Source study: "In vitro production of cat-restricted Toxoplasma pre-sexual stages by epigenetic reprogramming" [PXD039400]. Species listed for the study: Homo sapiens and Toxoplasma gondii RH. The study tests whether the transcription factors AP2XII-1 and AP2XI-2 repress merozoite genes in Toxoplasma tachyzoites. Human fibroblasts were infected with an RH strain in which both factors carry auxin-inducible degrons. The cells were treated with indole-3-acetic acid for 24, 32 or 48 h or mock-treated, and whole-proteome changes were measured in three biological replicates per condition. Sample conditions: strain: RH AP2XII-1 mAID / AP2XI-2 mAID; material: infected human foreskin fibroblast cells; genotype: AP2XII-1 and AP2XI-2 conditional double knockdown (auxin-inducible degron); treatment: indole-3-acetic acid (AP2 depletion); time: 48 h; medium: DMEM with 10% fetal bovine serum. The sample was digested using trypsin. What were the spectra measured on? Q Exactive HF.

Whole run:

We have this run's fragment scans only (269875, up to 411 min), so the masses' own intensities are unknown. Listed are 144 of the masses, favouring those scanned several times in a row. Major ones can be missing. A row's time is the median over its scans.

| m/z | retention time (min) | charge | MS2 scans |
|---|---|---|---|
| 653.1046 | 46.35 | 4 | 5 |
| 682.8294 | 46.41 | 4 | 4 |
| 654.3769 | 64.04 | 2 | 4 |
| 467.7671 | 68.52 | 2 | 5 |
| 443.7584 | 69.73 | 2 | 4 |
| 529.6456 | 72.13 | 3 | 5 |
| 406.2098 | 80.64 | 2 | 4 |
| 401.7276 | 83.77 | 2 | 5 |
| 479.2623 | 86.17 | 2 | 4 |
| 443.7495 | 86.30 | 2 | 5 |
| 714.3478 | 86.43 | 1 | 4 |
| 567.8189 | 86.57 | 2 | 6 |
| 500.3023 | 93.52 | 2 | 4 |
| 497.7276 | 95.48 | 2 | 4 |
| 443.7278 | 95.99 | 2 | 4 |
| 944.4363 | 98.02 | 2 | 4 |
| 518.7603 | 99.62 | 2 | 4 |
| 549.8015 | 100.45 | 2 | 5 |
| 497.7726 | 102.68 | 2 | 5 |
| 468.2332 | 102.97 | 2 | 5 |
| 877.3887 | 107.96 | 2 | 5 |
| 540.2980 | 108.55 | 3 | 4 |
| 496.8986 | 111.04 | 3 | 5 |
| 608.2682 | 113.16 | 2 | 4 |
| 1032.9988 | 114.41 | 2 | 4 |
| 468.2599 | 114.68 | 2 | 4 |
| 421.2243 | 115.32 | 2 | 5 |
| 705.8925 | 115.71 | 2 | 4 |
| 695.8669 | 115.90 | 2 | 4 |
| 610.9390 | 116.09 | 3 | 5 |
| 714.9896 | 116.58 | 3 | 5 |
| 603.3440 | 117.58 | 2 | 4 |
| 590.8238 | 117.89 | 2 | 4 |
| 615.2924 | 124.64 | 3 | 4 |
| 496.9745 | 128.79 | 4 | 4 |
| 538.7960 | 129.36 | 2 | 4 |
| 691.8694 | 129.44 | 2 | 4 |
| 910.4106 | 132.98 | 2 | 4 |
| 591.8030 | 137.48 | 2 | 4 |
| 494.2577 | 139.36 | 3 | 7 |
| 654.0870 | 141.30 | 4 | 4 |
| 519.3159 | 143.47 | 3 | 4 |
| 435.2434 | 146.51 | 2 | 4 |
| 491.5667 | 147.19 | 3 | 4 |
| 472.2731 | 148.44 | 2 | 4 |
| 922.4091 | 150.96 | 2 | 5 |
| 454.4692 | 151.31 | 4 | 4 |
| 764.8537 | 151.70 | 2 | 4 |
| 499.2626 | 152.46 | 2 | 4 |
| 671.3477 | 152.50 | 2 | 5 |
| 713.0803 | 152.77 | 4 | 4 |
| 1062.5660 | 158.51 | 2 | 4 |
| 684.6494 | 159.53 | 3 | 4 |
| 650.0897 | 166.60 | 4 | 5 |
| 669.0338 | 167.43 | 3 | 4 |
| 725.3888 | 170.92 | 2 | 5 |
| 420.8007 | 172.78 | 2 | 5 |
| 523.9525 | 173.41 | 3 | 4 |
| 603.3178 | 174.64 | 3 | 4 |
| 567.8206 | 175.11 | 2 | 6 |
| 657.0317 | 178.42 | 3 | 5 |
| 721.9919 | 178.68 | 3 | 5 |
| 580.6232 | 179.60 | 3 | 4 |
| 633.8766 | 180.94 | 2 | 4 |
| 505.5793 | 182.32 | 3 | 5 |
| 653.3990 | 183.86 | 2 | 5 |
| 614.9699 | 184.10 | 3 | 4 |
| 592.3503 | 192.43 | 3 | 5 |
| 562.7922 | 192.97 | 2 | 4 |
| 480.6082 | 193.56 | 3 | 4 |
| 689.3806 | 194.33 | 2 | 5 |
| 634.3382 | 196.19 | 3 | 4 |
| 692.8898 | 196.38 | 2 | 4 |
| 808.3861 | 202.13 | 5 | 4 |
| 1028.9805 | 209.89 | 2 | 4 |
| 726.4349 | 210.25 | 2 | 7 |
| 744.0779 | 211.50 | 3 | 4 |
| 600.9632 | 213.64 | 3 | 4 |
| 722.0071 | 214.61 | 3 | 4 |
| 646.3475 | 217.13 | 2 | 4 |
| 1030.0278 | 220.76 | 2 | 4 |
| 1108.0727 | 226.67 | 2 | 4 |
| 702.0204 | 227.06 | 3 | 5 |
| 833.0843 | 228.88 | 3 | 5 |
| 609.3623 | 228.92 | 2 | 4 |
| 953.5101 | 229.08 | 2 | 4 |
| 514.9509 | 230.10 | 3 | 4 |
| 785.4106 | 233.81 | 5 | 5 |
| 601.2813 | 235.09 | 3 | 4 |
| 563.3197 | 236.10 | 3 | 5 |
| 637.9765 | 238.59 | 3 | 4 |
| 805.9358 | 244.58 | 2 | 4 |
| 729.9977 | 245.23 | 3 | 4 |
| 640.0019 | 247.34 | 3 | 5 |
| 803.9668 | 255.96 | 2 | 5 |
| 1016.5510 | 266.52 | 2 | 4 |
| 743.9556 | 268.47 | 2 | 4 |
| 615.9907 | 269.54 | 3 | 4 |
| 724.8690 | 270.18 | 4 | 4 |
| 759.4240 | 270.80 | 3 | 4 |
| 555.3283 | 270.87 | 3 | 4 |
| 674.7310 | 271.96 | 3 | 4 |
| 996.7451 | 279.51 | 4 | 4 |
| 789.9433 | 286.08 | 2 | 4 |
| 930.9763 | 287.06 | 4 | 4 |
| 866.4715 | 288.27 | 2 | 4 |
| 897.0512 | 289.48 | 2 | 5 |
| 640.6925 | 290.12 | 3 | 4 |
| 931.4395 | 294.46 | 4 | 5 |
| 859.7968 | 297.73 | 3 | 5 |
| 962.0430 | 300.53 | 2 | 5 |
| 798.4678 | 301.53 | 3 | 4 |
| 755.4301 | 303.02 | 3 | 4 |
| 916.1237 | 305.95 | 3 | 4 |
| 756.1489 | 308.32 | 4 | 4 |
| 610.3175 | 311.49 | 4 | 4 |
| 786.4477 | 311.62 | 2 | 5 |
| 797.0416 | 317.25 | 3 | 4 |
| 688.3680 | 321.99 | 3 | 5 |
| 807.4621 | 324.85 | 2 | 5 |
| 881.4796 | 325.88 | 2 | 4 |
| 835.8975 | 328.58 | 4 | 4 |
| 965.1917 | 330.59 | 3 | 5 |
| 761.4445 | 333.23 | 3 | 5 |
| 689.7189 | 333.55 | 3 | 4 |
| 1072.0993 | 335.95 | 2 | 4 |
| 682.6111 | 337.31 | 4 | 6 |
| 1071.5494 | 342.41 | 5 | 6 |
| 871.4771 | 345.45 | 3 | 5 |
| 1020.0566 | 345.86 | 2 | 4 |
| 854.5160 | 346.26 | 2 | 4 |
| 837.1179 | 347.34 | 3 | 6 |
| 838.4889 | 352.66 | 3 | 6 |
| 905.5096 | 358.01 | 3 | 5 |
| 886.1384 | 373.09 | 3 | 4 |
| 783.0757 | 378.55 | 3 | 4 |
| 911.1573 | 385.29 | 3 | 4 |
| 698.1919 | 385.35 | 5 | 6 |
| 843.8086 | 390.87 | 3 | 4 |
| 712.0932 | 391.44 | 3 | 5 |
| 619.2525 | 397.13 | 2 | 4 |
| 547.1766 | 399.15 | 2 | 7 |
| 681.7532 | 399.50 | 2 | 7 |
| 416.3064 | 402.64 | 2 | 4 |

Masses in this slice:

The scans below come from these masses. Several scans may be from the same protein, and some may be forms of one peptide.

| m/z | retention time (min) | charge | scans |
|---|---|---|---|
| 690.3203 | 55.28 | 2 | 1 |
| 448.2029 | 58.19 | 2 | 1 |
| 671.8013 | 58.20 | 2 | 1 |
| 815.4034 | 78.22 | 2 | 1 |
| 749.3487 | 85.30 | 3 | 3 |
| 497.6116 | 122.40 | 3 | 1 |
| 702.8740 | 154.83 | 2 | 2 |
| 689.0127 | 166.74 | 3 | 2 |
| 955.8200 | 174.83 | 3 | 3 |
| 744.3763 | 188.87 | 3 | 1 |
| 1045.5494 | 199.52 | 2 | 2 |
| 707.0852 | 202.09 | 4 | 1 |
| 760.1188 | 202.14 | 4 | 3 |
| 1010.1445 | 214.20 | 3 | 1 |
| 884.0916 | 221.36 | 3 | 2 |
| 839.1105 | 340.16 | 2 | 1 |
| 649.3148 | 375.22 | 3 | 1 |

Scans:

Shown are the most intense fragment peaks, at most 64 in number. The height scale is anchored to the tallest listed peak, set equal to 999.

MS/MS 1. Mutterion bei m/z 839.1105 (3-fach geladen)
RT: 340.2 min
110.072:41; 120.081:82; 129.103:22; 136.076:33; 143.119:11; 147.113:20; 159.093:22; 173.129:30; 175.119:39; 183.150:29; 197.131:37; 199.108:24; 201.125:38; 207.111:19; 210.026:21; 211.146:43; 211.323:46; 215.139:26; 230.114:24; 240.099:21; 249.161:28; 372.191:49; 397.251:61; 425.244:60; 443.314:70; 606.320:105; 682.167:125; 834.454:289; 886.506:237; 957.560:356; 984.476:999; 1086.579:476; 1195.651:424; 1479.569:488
Best candidate: YLLHLNDDPFSLEAFLTQHLK selected as M+1, 90%
From: Geranylgeranyl transferase type-2 subunit beta (BN1205_101370, A0A0F7V5M4, Toxoplasma gondii)
Assigned peaks: [(984.476, "b8"), (1086.579, "y9"), (957.560, "y8"), (886.506, "y7"), (120.081, "immonium F"), (397.251, "y3"), (110.072, "immonium H"), (136.076, "immonium Y"), (249.161, "a2"), (215.139, "int LT"), (129.103, "y1-H2O"), (147.113, "y1")]

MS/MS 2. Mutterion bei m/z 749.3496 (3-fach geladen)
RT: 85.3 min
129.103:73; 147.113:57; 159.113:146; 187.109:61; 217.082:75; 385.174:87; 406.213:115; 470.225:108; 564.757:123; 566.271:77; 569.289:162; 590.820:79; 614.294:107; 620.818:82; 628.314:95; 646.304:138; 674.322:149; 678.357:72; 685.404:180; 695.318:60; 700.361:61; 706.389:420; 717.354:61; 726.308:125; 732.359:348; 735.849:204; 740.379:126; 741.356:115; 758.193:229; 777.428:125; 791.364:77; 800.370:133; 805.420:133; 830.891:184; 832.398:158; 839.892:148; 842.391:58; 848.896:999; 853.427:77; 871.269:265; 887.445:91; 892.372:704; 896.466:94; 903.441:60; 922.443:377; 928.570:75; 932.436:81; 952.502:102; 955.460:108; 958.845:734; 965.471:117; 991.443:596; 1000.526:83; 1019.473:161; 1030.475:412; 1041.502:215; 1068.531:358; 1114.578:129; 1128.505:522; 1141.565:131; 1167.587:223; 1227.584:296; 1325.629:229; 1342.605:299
Best candidate: SVSEFPEKDVHVC(+57.02)YYC(+57.02)VK, 99%
From: SAG-related sequence SRS48K (TGRH88_038640, A0A7J6JZ04, Toxoplasma gondii)
Assigned peaks: [(848.896, "y13^2"), (892.372, "y6"), (991.443, "y7"), (1128.505, "y8"), (1030.475, "y16^2"), (922.443, "y14^2"), (1342.605, "y10"), (1227.584, "y9"), (735.849, "y11^2"), (569.289, "y4"), (1019.473, "b9"), (839.892, "y13-H2O^2"), (159.113, "a2"), (800.370, "y12^2"), (564.757, "y8^2"), (406.213, "y3"), (470.225, "int PEKD"), (614.294, "y9^2"), (628.314, "b11^2"), (385.174, "b4-H2O"), (791.364, "y12-H2O^2"), (217.082, "int SE"), (129.103, "y1-H2O"), (187.109, "b2"), (147.113, "y1")]

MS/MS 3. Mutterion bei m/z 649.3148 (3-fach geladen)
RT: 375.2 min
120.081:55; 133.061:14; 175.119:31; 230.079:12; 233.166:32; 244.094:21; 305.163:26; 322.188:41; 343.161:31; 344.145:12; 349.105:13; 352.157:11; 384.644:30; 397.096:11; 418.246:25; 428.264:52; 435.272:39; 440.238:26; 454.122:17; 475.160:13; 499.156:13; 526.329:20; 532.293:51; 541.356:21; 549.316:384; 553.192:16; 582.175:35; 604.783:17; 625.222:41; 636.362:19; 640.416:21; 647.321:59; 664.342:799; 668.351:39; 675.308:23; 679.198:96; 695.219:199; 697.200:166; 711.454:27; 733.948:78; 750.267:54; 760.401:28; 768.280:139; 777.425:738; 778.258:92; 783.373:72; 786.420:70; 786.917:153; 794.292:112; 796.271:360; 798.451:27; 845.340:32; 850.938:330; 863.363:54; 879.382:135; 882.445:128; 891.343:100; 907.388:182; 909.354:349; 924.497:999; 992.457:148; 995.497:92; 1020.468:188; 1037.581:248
Best candidate: DQEGQDVLLFIDNIFR + an aluminium ion in place of three protons (+23.958 Da) (site open), 90%
From: ATP synthase F(1) complex subunit beta, mitochondrial (ATP5F1B, P06576, Homo sapiens)
Assigned peaks: [(924.497, "y7"), (664.342, "y5"), (777.425, "y6"), (549.316, "y4"), (796.271, "b7"), (909.354, "b8"), (1037.581, "y8"), (697.200, "b6"), (768.280, "a7"), (891.343, "b8-H2O"), (679.198, "b6-H2O"), (778.258, "b7-H2O"), (647.321, "y5-NH3"), (120.081, "immonium F"), (532.293, "y4-NH3"), (322.188, "y2"), (435.272, "y3"), (582.175, "b5"), (343.161, "int QDV"), (175.119, "y1"), (760.401, "y6-NH3"), (305.163, "y2-NH3"), (418.246, "y3-NH3"), (244.094, "b2"), (230.079, "int DN"), (397.096, "b3")]

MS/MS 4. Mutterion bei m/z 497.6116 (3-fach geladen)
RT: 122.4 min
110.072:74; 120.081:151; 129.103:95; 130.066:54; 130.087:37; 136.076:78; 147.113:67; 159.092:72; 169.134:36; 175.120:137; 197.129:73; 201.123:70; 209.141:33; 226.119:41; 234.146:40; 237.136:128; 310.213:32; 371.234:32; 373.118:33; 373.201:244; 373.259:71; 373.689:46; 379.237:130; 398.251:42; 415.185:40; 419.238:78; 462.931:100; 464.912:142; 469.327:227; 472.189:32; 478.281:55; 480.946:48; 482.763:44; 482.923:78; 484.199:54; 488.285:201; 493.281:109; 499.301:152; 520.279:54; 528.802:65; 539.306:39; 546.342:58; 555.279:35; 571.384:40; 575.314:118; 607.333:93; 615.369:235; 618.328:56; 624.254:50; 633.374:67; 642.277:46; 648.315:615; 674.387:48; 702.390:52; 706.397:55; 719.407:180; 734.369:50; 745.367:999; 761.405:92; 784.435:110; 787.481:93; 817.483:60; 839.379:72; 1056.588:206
Best candidate: VHPVLSLPC(+57.02)DVVR, 99%
From: Geranylgeranyl transferase type-2 subunit beta (BN1205_101370, A0A0F7V5M4, Toxoplasma gondii)
Assigned peaks: [(745.367, "y6"), (648.315, "y5"), (615.369, "b6-H2O"), (488.285, "y4"), (175.120, "y1"), (237.136, "b2"), (110.072, "immonium H"), (373.259, "y3"), (633.374, "b6"), (546.342, "b5"), (209.141, "a2"), (373.118, "int PC(+57.02)D"), (310.213, "int PVL"), (472.189, "int PC(+57.02)DV")]

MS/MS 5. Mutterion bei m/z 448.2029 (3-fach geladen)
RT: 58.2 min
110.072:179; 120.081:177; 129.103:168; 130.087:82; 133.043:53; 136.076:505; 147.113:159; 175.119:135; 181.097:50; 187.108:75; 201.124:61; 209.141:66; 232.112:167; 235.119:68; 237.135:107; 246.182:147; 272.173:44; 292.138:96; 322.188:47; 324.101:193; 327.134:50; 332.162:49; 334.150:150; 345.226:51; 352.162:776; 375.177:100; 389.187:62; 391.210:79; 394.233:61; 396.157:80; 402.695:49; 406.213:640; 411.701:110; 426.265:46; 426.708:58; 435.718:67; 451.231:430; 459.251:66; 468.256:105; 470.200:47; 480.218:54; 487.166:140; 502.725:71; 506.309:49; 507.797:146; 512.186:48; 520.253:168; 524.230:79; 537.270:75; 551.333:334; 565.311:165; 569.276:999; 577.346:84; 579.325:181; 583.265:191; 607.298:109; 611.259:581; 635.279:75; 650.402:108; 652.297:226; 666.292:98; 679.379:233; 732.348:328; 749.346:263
Compared with scan 2, the neutral mass is about 903.44 Da lighter. Recurring here: that scan's y1, y3 and y4.
Best candidate: DVHVC(+57.02)YYC(+57.02)VK, 99%
From: SAG-related sequence SRS48K (TGRH88_038640, A0A7J6JZ04, Toxoplasma gondii)
Assigned peaks: [(569.276, "y4"), (352.162, "b3"), (406.213, "y3"), (611.259, "b5"), (136.076, "immonium Y"), (451.231, "b4"), (324.101, "int C(+57.02)Y"), (583.265, "a5"), (110.072, "immonium H"), (129.103, "y1-H2O"), (147.113, "y1"), (334.150, "b3-H2O"), (246.182, "y2"), (487.166, "int C(+57.02)YY"), (237.135, "int VH"), (130.087, "y1-NH3"), (187.108, "a2"), (209.141, "int VH-CO"), (389.187, "y3-NH3"), (133.043, "immonium C(cam)"), (327.134, "int YY")]

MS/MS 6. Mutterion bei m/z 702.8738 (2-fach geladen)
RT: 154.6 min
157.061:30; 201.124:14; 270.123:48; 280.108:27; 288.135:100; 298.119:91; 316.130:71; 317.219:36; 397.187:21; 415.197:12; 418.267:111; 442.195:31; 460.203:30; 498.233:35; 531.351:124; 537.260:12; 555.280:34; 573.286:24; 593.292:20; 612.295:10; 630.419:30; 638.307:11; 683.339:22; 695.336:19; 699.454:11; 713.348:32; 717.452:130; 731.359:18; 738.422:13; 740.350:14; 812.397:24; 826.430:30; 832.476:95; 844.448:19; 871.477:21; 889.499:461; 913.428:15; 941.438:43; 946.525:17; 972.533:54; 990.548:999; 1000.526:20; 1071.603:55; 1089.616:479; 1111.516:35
Best candidate: EWVTGDSVLTGLK, 99%
From: SAG-related sequence SRS29C (TGRH88_077470, A0A7J6K383, Toxoplasma gondii)
Assigned peaks: [(990.548, "y10"), (1089.616, "y11"), (889.499, "y9"), (717.452, "y7"), (531.351, "y5"), (418.267, "y4"), (288.135, "a2"), (832.476, "y8"), (298.119, "b2-H2O"), (316.130, "b2"), (1071.603, "y11-H2O"), (972.533, "y10-H2O"), (317.219, "y3"), (498.233, "b4-H2O"), (630.419, "y6"), (397.187, "b3-H2O"), (201.124, "int VT"), (415.197, "b3")]

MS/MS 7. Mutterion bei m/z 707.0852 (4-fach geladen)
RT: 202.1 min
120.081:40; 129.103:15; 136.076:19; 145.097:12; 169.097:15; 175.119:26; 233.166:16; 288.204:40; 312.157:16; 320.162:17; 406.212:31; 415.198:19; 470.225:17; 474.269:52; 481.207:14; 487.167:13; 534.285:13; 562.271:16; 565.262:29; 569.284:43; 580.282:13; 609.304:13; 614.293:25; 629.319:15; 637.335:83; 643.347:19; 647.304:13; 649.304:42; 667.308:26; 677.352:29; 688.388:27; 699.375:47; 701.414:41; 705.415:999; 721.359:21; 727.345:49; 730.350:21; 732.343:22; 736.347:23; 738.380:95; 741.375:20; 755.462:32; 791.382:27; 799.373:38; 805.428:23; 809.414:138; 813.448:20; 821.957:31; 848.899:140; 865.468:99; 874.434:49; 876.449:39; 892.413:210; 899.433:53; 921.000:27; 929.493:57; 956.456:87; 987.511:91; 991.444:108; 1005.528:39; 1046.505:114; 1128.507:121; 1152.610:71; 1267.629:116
Against scan 2, this peptide measures about 579.28 Da heavier. Shared peaks include scan 2's y3, y4, y7, y8, y9^2 and y13^2.
Best candidate: PAYTFSVSEFPEKDVHVC(+57.02)YYC(+57.02)VK, 90%
From: SAG-related sequence SRS48K (TGRH88_038640, A0A7J6JZ04, Toxoplasma gondii)
Assigned peaks: [(848.899, "y13^2"), (1128.507, "y8"), (991.444, "y7"), (727.345, "y11-NH3^2"), (569.284, "y4"), (649.304, "b6-H2O"), (120.081, "immonium F"), (406.212, "y3"), (791.382, "y12-H2O^2"), (667.308, "b6"), (614.293, "y9^2"), (732.343, "y5"), (136.076, "immonium Y"), (415.198, "b4-H2O"), (562.271, "b5-H2O"), (129.103, "y1-H2O"), (169.097, "b2"), (580.282, "b5")]

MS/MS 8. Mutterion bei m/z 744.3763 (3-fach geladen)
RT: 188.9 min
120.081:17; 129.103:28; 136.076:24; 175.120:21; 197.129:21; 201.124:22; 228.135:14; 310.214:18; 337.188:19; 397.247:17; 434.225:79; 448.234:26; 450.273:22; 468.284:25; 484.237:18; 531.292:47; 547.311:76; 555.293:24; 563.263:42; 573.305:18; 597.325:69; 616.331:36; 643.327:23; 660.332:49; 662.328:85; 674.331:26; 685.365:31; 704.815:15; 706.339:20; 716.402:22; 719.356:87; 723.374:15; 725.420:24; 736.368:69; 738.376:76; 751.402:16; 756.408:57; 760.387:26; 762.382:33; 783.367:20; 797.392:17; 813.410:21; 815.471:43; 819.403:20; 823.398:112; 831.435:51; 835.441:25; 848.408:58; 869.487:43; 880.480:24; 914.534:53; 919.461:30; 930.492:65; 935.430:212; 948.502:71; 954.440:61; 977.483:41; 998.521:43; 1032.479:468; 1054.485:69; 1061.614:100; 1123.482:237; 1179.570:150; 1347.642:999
Best candidate: GGDTGAAILKPAFPSEYAFYR, 90%
From: Geranylgeranyl transferase type-2 subunit beta (BN1205_101370, A0A0F7V5M4, Toxoplasma gondii)
Assigned peaks: [(1347.642, "y11"), (1032.479, "y8"), (935.430, "y7"), (1179.570, "y9"), (719.356, "y5"), (434.225, "b10-NH3^2"), (738.376, "y12^2"), (848.408, "y6"), (756.408, "b9"), (674.331, "y11^2"), (136.076, "immonium Y"), (175.120, "y1"), (120.081, "immonium F")]

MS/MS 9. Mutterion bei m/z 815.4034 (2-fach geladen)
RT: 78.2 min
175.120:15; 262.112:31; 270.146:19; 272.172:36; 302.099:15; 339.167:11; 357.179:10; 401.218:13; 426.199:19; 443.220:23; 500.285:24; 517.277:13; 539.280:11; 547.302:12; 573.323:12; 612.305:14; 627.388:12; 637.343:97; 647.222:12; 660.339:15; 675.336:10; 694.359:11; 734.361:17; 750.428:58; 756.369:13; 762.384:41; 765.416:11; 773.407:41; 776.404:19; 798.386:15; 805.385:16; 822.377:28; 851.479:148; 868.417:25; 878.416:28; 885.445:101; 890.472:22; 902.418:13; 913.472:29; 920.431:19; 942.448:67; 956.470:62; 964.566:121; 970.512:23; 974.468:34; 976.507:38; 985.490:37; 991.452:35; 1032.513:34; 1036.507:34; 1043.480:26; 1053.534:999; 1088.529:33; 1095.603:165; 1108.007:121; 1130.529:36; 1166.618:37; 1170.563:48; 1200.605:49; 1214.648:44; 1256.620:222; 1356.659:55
Best candidate: TGNTC(+57.02)MLTIHVEPR selected as M+1, 99%
From: SAG-related sequence SRS29C (TGRH88_077470, A0A7J6K383, Toxoplasma gondii)
Assigned peaks: [(1095.603, "y9"), (851.479, "y7"), (964.566, "y8"), (637.343, "y5"), (750.428, "y6"), (272.172, "y2"), (500.285, "y4"), (175.120, "y1"), (401.218, "y3"), (647.222, "b6-H2O")]

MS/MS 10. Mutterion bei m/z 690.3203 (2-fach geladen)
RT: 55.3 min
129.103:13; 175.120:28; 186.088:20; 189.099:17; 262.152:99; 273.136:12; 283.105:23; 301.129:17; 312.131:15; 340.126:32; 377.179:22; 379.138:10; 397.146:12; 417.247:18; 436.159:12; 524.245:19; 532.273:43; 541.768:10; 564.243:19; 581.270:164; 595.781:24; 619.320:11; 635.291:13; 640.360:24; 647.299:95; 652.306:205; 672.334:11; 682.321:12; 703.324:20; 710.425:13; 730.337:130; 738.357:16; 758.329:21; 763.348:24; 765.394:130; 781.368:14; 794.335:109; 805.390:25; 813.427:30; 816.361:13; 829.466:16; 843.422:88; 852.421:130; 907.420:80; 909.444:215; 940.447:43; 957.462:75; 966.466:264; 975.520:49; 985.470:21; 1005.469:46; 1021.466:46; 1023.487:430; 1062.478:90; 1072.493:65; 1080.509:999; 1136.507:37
Best candidate: GGGQGGGGSLAGFDSR, 99%
From: SAG-related sequence SRS29C (TGRH88_077470, A0A7J6K383, Toxoplasma gondii)
Assigned peaks: [(1080.509, "y12"), (1023.487, "y11"), (966.466, "y10"), (909.444, "y9"), (652.306, "y6"), (581.270, "y5"), (765.394, "y7"), (852.421, "y8"), (262.152, "y2"), (1005.469, "y11-H2O"), (340.126, "b5-NH3"), (175.120, "y1"), (595.781, "y13-H2O^2"), (283.105, "b4-NH3"), (377.179, "y3"), (186.088, "int GQ"), (564.243, "y5-NH3"), (524.245, "y4"), (397.146, "b6-NH3")]

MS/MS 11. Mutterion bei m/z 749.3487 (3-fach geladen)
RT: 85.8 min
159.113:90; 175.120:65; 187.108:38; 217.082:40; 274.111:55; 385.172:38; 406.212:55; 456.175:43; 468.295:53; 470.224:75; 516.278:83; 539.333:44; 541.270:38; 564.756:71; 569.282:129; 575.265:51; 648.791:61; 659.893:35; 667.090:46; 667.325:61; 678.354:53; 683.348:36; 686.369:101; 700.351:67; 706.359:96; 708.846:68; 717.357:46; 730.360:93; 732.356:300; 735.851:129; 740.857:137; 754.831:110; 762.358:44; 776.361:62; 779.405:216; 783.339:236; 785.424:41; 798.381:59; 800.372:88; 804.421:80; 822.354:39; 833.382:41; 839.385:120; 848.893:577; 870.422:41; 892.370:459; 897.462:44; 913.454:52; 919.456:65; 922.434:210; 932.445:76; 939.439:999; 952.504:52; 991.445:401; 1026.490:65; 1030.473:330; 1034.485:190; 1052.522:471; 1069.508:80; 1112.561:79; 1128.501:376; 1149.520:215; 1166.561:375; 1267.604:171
The same precursor as scan 2. The peaks in common include that scan's y7, y8, y8^2, y11^2, y12^2, y13^2, y14^2 and y16^2.
Best candidate: SVSEFPEKDVHVC(+57.02)YYC(+57.02)VK, 99%
From: SAG-related sequence SRS48K (TGRH88_038640, A0A7J6JZ04, Toxoplasma gondii)
Assigned peaks: [(848.893, "y13^2"), (892.370, "y6"), (991.445, "y7"), (1128.501, "y8"), (1030.473, "y16^2"), (922.434, "y14^2"), (735.851, "y11^2"), (569.282, "y4"), (839.385, "b14^2"), (706.359, "int PEKDVH"), (159.113, "a2"), (800.372, "y12^2"), (470.224, "int PEKD"), (564.756, "y8^2"), (776.361, "b7"), (406.212, "y3"), (385.172, "b4-H2O"), (187.108, "b2")]

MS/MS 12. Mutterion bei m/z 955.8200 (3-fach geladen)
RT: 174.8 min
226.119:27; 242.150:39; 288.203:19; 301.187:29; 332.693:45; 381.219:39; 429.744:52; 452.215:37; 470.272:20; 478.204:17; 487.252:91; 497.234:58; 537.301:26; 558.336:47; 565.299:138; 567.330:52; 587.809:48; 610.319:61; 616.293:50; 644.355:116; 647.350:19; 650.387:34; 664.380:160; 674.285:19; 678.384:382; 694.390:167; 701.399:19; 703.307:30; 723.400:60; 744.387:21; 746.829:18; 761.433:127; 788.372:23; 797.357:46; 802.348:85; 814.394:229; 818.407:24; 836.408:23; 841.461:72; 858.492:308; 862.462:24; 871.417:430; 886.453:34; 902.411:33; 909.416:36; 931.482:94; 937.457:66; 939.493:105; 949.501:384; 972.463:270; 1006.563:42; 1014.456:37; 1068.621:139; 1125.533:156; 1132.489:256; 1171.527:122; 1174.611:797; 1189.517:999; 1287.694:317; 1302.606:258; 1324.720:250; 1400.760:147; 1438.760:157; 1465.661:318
Best candidate: IPPEQIPSSPQIIYLGC(+57.02)TGPTEGEGPK, 98%
From: SAG-related sequence SRS29C (TGRH88_077470, A0A7J6K383, Toxoplasma gondii)
Assigned peaks: [(1189.517, "y12"), (1174.611, "b11"), (871.417, "y9"), (949.501, "b9"), (678.384, "b6"), (1465.661, "y14"), (1287.694, "b12"), (972.463, "y10"), (1302.606, "y13"), (1132.489, "y11"), (814.394, "y8"), (565.299, "b5"), (931.482, "b9-H2O"), (487.252, "y5"), (610.319, "int PSSPQI"), (497.234, "int PSSPQ"), (616.293, "y6"), (242.150, "int QI"), (452.215, "int PPEQ"), (650.387, "a6"), (301.187, "y3"), (226.119, "int PQ"), (537.301, "a5"), (862.462, "b8")]

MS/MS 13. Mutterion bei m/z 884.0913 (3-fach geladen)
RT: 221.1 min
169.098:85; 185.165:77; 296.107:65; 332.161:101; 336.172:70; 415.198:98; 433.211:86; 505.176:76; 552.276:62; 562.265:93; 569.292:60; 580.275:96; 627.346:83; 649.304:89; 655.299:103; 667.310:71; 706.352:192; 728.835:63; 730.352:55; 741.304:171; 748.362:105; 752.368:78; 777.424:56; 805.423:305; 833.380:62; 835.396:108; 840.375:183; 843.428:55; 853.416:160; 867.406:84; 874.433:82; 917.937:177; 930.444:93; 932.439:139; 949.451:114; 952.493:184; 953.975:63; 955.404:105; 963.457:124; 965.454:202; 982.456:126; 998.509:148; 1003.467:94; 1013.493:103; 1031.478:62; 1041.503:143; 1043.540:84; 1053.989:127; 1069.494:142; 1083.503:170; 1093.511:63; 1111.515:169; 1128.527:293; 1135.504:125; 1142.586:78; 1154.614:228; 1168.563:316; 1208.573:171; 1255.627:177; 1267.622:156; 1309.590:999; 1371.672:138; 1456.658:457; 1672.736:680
Best candidate: VLPAYTFSVSEFPEKDVHVC(+57.02)YY, 99%
From: SAG-related sequence SRS48K (TGRH88_038640, A0A7J6JZ04, Toxoplasma gondii)
Assigned peaks: [(1309.590, "y10"), (1672.736, "y13"), (1456.658, "y11"), (706.352, "int PEKDVH"), (840.375, "y6"), (741.304, "y5"), (1083.503, "y8"), (1053.989, "y17^2"), (1135.504, "y18^2"), (955.404, "y7"), (655.299, "y10^2"), (332.161, "int PAY"), (580.275, "int PAYTF"), (1003.467, "y16^2"), (433.211, "int PAYT"), (627.346, "b6-H2O"), (185.165, "a2"), (505.176, "y3"), (667.310, "int PAYTFS"), (728.835, "y11^2"), (569.292, "int PEKDV")]

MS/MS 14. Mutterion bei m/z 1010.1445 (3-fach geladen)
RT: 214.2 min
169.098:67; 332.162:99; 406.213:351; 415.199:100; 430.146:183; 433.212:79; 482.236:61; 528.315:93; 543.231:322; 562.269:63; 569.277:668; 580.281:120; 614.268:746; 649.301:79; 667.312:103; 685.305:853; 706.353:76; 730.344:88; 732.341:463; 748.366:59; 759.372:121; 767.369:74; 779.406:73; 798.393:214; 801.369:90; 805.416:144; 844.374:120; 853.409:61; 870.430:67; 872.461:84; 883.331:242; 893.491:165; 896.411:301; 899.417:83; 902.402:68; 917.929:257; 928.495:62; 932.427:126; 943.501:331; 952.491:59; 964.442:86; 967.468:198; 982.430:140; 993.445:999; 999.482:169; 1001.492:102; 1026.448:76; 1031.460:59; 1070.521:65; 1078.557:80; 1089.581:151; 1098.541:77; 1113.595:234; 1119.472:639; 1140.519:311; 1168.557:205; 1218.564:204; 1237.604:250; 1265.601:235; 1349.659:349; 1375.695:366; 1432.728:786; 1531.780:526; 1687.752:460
Best candidate: VLPAYTFSVSEFPEKDVHVC(+47.98)YYC(+57.02)VK, 40%
From: SAG-related sequence SRS48K (TGRH88_038640, A0A7J6JZ04, Toxoplasma gondii), if the peptide is right
Assigned peaks: [(569.277, "y4"), (1119.472, "y8"), (732.341, "y5"), (1687.752, "y13"), (406.213, "y3"), (1140.519, "b20-NH3^2"), (883.331, "y6"), (982.430, "y15^2"), (580.281, "int PAYTF"), (844.374, "y13^2"), (667.312, "int PAYTFS"), (332.162, "int PAY"), (433.212, "int PAYT"), (706.353, "int PEKDVH")]

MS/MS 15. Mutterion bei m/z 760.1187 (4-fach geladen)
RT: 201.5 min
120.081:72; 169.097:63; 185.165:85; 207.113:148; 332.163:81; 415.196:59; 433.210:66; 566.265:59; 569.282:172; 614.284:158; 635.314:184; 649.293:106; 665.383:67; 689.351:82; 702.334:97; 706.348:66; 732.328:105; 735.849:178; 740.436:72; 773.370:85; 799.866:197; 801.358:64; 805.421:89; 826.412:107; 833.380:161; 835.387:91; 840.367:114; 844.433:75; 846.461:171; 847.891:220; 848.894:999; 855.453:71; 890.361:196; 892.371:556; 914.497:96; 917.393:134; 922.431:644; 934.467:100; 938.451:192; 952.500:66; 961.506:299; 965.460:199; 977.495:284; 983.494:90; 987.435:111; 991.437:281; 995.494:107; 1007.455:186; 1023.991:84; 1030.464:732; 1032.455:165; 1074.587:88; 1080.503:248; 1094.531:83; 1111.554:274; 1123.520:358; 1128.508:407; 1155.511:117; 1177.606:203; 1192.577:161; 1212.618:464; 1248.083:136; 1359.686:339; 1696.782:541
Compared with scan 7, the neutral mass is about 212.13 Da heavier. The peaks in common include that scan's y4, y5, y7, y8, y9^2 and y13^2.
Best candidate: VLPAYTFSVSEFPEKDVHVC(+57.02)YYC(+57.02)VK, 90%
From: SAG-related sequence SRS48K (TGRH88_038640, A0A7J6JZ04, Toxoplasma gondii)
Assigned peaks: [(848.894, "y13^2"), (1030.464, "y16^2"), (922.431, "y14^2"), (892.371, "y6"), (1696.782, "y13"), (1128.508, "y8"), (1123.520, "y18^2"), (991.437, "y7"), (735.849, "y11^2"), (569.282, "y4"), (614.284, "y9^2"), (732.328, "y5"), (185.165, "a2"), (332.163, "int PAY"), (120.081, "immonium F"), (706.348, "int PEKDVH"), (433.210, "int PAYT"), (169.097, "int PA"), (566.265, "y13^3")]

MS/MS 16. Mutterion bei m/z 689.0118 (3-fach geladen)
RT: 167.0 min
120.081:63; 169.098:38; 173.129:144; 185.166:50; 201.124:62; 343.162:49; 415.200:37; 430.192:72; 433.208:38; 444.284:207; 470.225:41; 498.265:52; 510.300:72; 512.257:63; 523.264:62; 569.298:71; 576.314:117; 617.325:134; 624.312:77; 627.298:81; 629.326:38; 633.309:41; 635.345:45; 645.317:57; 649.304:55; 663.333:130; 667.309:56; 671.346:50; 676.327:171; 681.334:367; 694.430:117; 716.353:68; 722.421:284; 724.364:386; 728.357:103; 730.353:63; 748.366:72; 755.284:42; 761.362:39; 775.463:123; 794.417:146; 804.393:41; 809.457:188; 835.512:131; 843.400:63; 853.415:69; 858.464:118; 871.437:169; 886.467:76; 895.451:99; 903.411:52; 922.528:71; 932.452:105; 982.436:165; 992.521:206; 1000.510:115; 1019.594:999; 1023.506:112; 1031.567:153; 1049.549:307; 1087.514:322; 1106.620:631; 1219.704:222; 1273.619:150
Compared with scan 13, this peptide measures about 585.24 Da lighter. Moved by the same mass, divided by the ion's charge: that scan's y8 to 498.265 (y4 here), y10 to 724.364 (y6 here), y11 to 871.437 (y7 here), y13 to 1087.514 (y9 here), y17^2 to 761.362 (y13^2 here).
Best candidate: VLPAYTFSVSEFPEKDVH, 85%
From: SAG-related sequence SRS48K (TGRH88_038640, A0A7J6JZ04, Toxoplasma gondii)
Assigned peaks: [(724.364, "y6"), (1087.514, "y9"), (871.437, "y7"), (1273.619, "y11"), (627.298, "y5"), (853.415, "y7-H2O"), (120.081, "immonium F"), (498.265, "y4"), (185.166, "a2"), (761.362, "y13^2")]

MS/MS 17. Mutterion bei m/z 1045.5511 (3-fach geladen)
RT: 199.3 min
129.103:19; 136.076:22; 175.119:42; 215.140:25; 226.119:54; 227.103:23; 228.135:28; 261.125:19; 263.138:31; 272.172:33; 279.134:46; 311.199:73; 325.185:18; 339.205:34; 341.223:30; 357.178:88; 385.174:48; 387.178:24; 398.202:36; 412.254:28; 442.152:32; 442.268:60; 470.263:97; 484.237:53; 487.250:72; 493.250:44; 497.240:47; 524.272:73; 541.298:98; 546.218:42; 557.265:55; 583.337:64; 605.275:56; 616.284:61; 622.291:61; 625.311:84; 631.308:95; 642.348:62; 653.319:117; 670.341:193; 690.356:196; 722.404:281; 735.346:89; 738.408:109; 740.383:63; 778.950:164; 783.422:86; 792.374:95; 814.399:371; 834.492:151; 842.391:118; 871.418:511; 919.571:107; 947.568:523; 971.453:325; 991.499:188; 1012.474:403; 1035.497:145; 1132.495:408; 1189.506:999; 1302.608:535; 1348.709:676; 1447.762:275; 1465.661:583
Relative to scan 12, the neutral mass is about 269.19 Da heavier. The peaks in common include scan 12's y5, y6, y8, y9, y11, y12, y13 and y14. Moved by the same mass: scan 12's b5 to 834.492 (b7 here), b6 to 947.568 (b8 here).
Best candidate: LRIPPEQIPSSPQIIYLGC(+57.02)TGPTEGEGPK, 90%
From: SAG-related sequence SRS29C (TGRH88_077470, A0A7J6K383, Toxoplasma gondii)
Assigned peaks: [(1189.506, "y12"), (1465.661, "y14"), (1302.608, "y13"), (947.568, "b8"), (871.418, "y9"), (1132.495, "y11"), (814.399, "y8"), (722.404, "b13^2"), (778.950, "b14^2"), (834.492, "b7"), (919.571, "a8"), (357.178, "int TGPT"), (487.250, "y5"), (616.284, "y6"), (226.119, "int PQ"), (385.174, "int GPTE"), (497.240, "int PSSPQ"), (339.205, "int QIP"), (227.103, "int PE"), (136.076, "immonium Y"), (129.103, "y1-H2O")]

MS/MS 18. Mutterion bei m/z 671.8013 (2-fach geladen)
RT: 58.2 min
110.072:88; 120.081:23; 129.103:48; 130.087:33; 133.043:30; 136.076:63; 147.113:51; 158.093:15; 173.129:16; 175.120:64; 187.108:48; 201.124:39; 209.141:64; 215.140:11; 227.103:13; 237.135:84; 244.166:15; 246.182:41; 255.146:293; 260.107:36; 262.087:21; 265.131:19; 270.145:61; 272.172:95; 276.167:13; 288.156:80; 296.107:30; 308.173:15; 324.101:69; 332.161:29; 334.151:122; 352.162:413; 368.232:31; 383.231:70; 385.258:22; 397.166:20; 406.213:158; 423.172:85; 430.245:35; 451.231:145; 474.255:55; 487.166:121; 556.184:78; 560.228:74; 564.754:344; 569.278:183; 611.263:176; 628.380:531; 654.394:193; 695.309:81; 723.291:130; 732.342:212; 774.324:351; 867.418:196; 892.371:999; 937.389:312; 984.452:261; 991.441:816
The same neutral mass as scan 5, at another charge and at about the same time. The peaks in common include scan 5's b3, b4, b5, y1, y2, y3 and y4.
Best candidate: DVHVC(+57.02)YYC(+57.02)VK, 99%
From: SAG-related sequence SRS48K (TGRH88_038640, A0A7J6JZ04, Toxoplasma gondii)
Assigned peaks: [(892.371, "y6"), (991.441, "y7"), (352.162, "b3"), (774.324, "b6"), (564.754, "y8^2"), (937.389, "b7"), (732.342, "y5"), (569.278, "y4"), (611.263, "b5"), (406.213, "y3"), (451.231, "b4"), (334.151, "b3-H2O"), (487.166, "int C(+57.02)YY"), (110.072, "immonium H"), (423.172, "int VC(+57.02)Y"), (237.135, "int VH"), (560.228, "int HVC(+57.02)Y"), (324.101, "int C(+57.02)Y"), (209.141, "int VH-CO"), (136.076, "immonium Y"), (147.113, "y1"), (187.108, "a2"), (129.103, "y1-H2O"), (246.182, "y2"), (260.107, "int VC(+57.02)"), (130.087, "y1-NH3"), (296.107, "int C(+57.02)Y-CO"), (133.043, "immonium C(cam)"), (397.166, "int HVC(+57.02)")]

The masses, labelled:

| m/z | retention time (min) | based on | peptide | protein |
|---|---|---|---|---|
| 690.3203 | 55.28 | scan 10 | GGGQGGGGSLAGFDSR | SAG-related sequence SRS29C (A0A7J6K383) |
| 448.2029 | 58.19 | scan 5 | DVHVC(+57.02)YYC(+57.02)VK | SAG-related sequence SRS48K (A0A7J6JZ04) |
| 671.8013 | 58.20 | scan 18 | DVHVC(+57.02)YYC(+57.02)VK | SAG-related sequence SRS48K (A0A7J6JZ04) |
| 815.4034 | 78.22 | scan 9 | TGNTC(+57.02)MLTIHVEPR selected as M+1 | SAG-related sequence SRS29C (A0A7J6K383) |
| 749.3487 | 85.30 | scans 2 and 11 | SVSEFPEKDVHVC(+57.02)YYC(+57.02)VK | SAG-related sequence SRS48K (A0A7J6JZ04) |
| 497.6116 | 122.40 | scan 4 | VHPVLSLPC(+57.02)DVVR | Geranylgeranyl transferase type-2 subunit beta (A0A0F7V5M4) |
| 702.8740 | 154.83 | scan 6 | EWVTGDSVLTGLK | SAG-related sequence SRS29C (A0A7J6K383) |
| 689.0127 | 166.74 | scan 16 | VLPAYTFSVSEFPEKDVH | SAG-related sequence SRS48K (A0A7J6JZ04) |
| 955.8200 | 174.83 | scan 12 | IPPEQIPSSPQIIYLGC(+57.02)TGPTEGEGPK | SAG-related sequence SRS29C (A0A7J6K383) |
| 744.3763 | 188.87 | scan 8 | GGDTGAAILKPAFPSEYAFYR | Geranylgeranyl transferase type-2 subunit beta (A0A0F7V5M4) |
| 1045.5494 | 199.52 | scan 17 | LRIPPEQIPSSPQIIYLGC(+57.02)TGPTEGEGPK | SAG-related sequence SRS29C (A0A7J6K383) |
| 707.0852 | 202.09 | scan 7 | PAYTFSVSEFPEKDVHVC(+57.02)YYC(+57.02)VK | SAG-related sequence SRS48K (A0A7J6JZ04) |
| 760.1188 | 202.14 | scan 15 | VLPAYTFSVSEFPEKDVHVC(+57.02)YYC(+57.02)VK | SAG-related sequence SRS48K (A0A7J6JZ04) |
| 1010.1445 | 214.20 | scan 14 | VLPAYTFSVSEFPEKDVHVC(+47.98)YYC(+57.02)VK (only a guess) | SAG-related sequence SRS48K (A0A7J6JZ04), if the peptide is right |
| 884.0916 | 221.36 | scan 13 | VLPAYTFSVSEFPEKDVHVC(+57.02)YY | SAG-related sequence SRS48K (A0A7J6JZ04) |
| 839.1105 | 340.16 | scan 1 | YLLHLNDDPFSLEAFLTQHLK selected as M+1 | Geranylgeranyl transferase type-2 subunit beta (A0A0F7V5M4) |
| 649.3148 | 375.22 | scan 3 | DQEGQDVLLFIDNIFR + an aluminium ion in place of three protons (+23.958 Da) (site open) | ATP5F1B |

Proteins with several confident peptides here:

- Scans 1, 4 and 8: 3 peptides of Geranylgeranyl transferase type-2 subunit beta (BN1205_101370, A0A0F7V5M4, Toxoplasma gondii). These scans cover residues 29-49, 55-75 and 360-372 of its 383 residues.
- Scans 2, 5, 7, 11, 13, 15, 16 and 18: 6 peptides of SAG-related sequence SRS48K (TGRH88_038640, A0A7J6JZ04, Toxoplasma gondii). These scans cover residues 288-312 of its 373 residues. Scan 14 may belong here too.
- Scans 6, 9, 10, 12 and 17: 5 peptides of SAG-related sequence SRS29C (TGRH88_077470, A0A7J6K383, Toxoplasma gondii). These scans cover residues 136-148, 173-186, 272-300 and 330-345 of its 372 residues.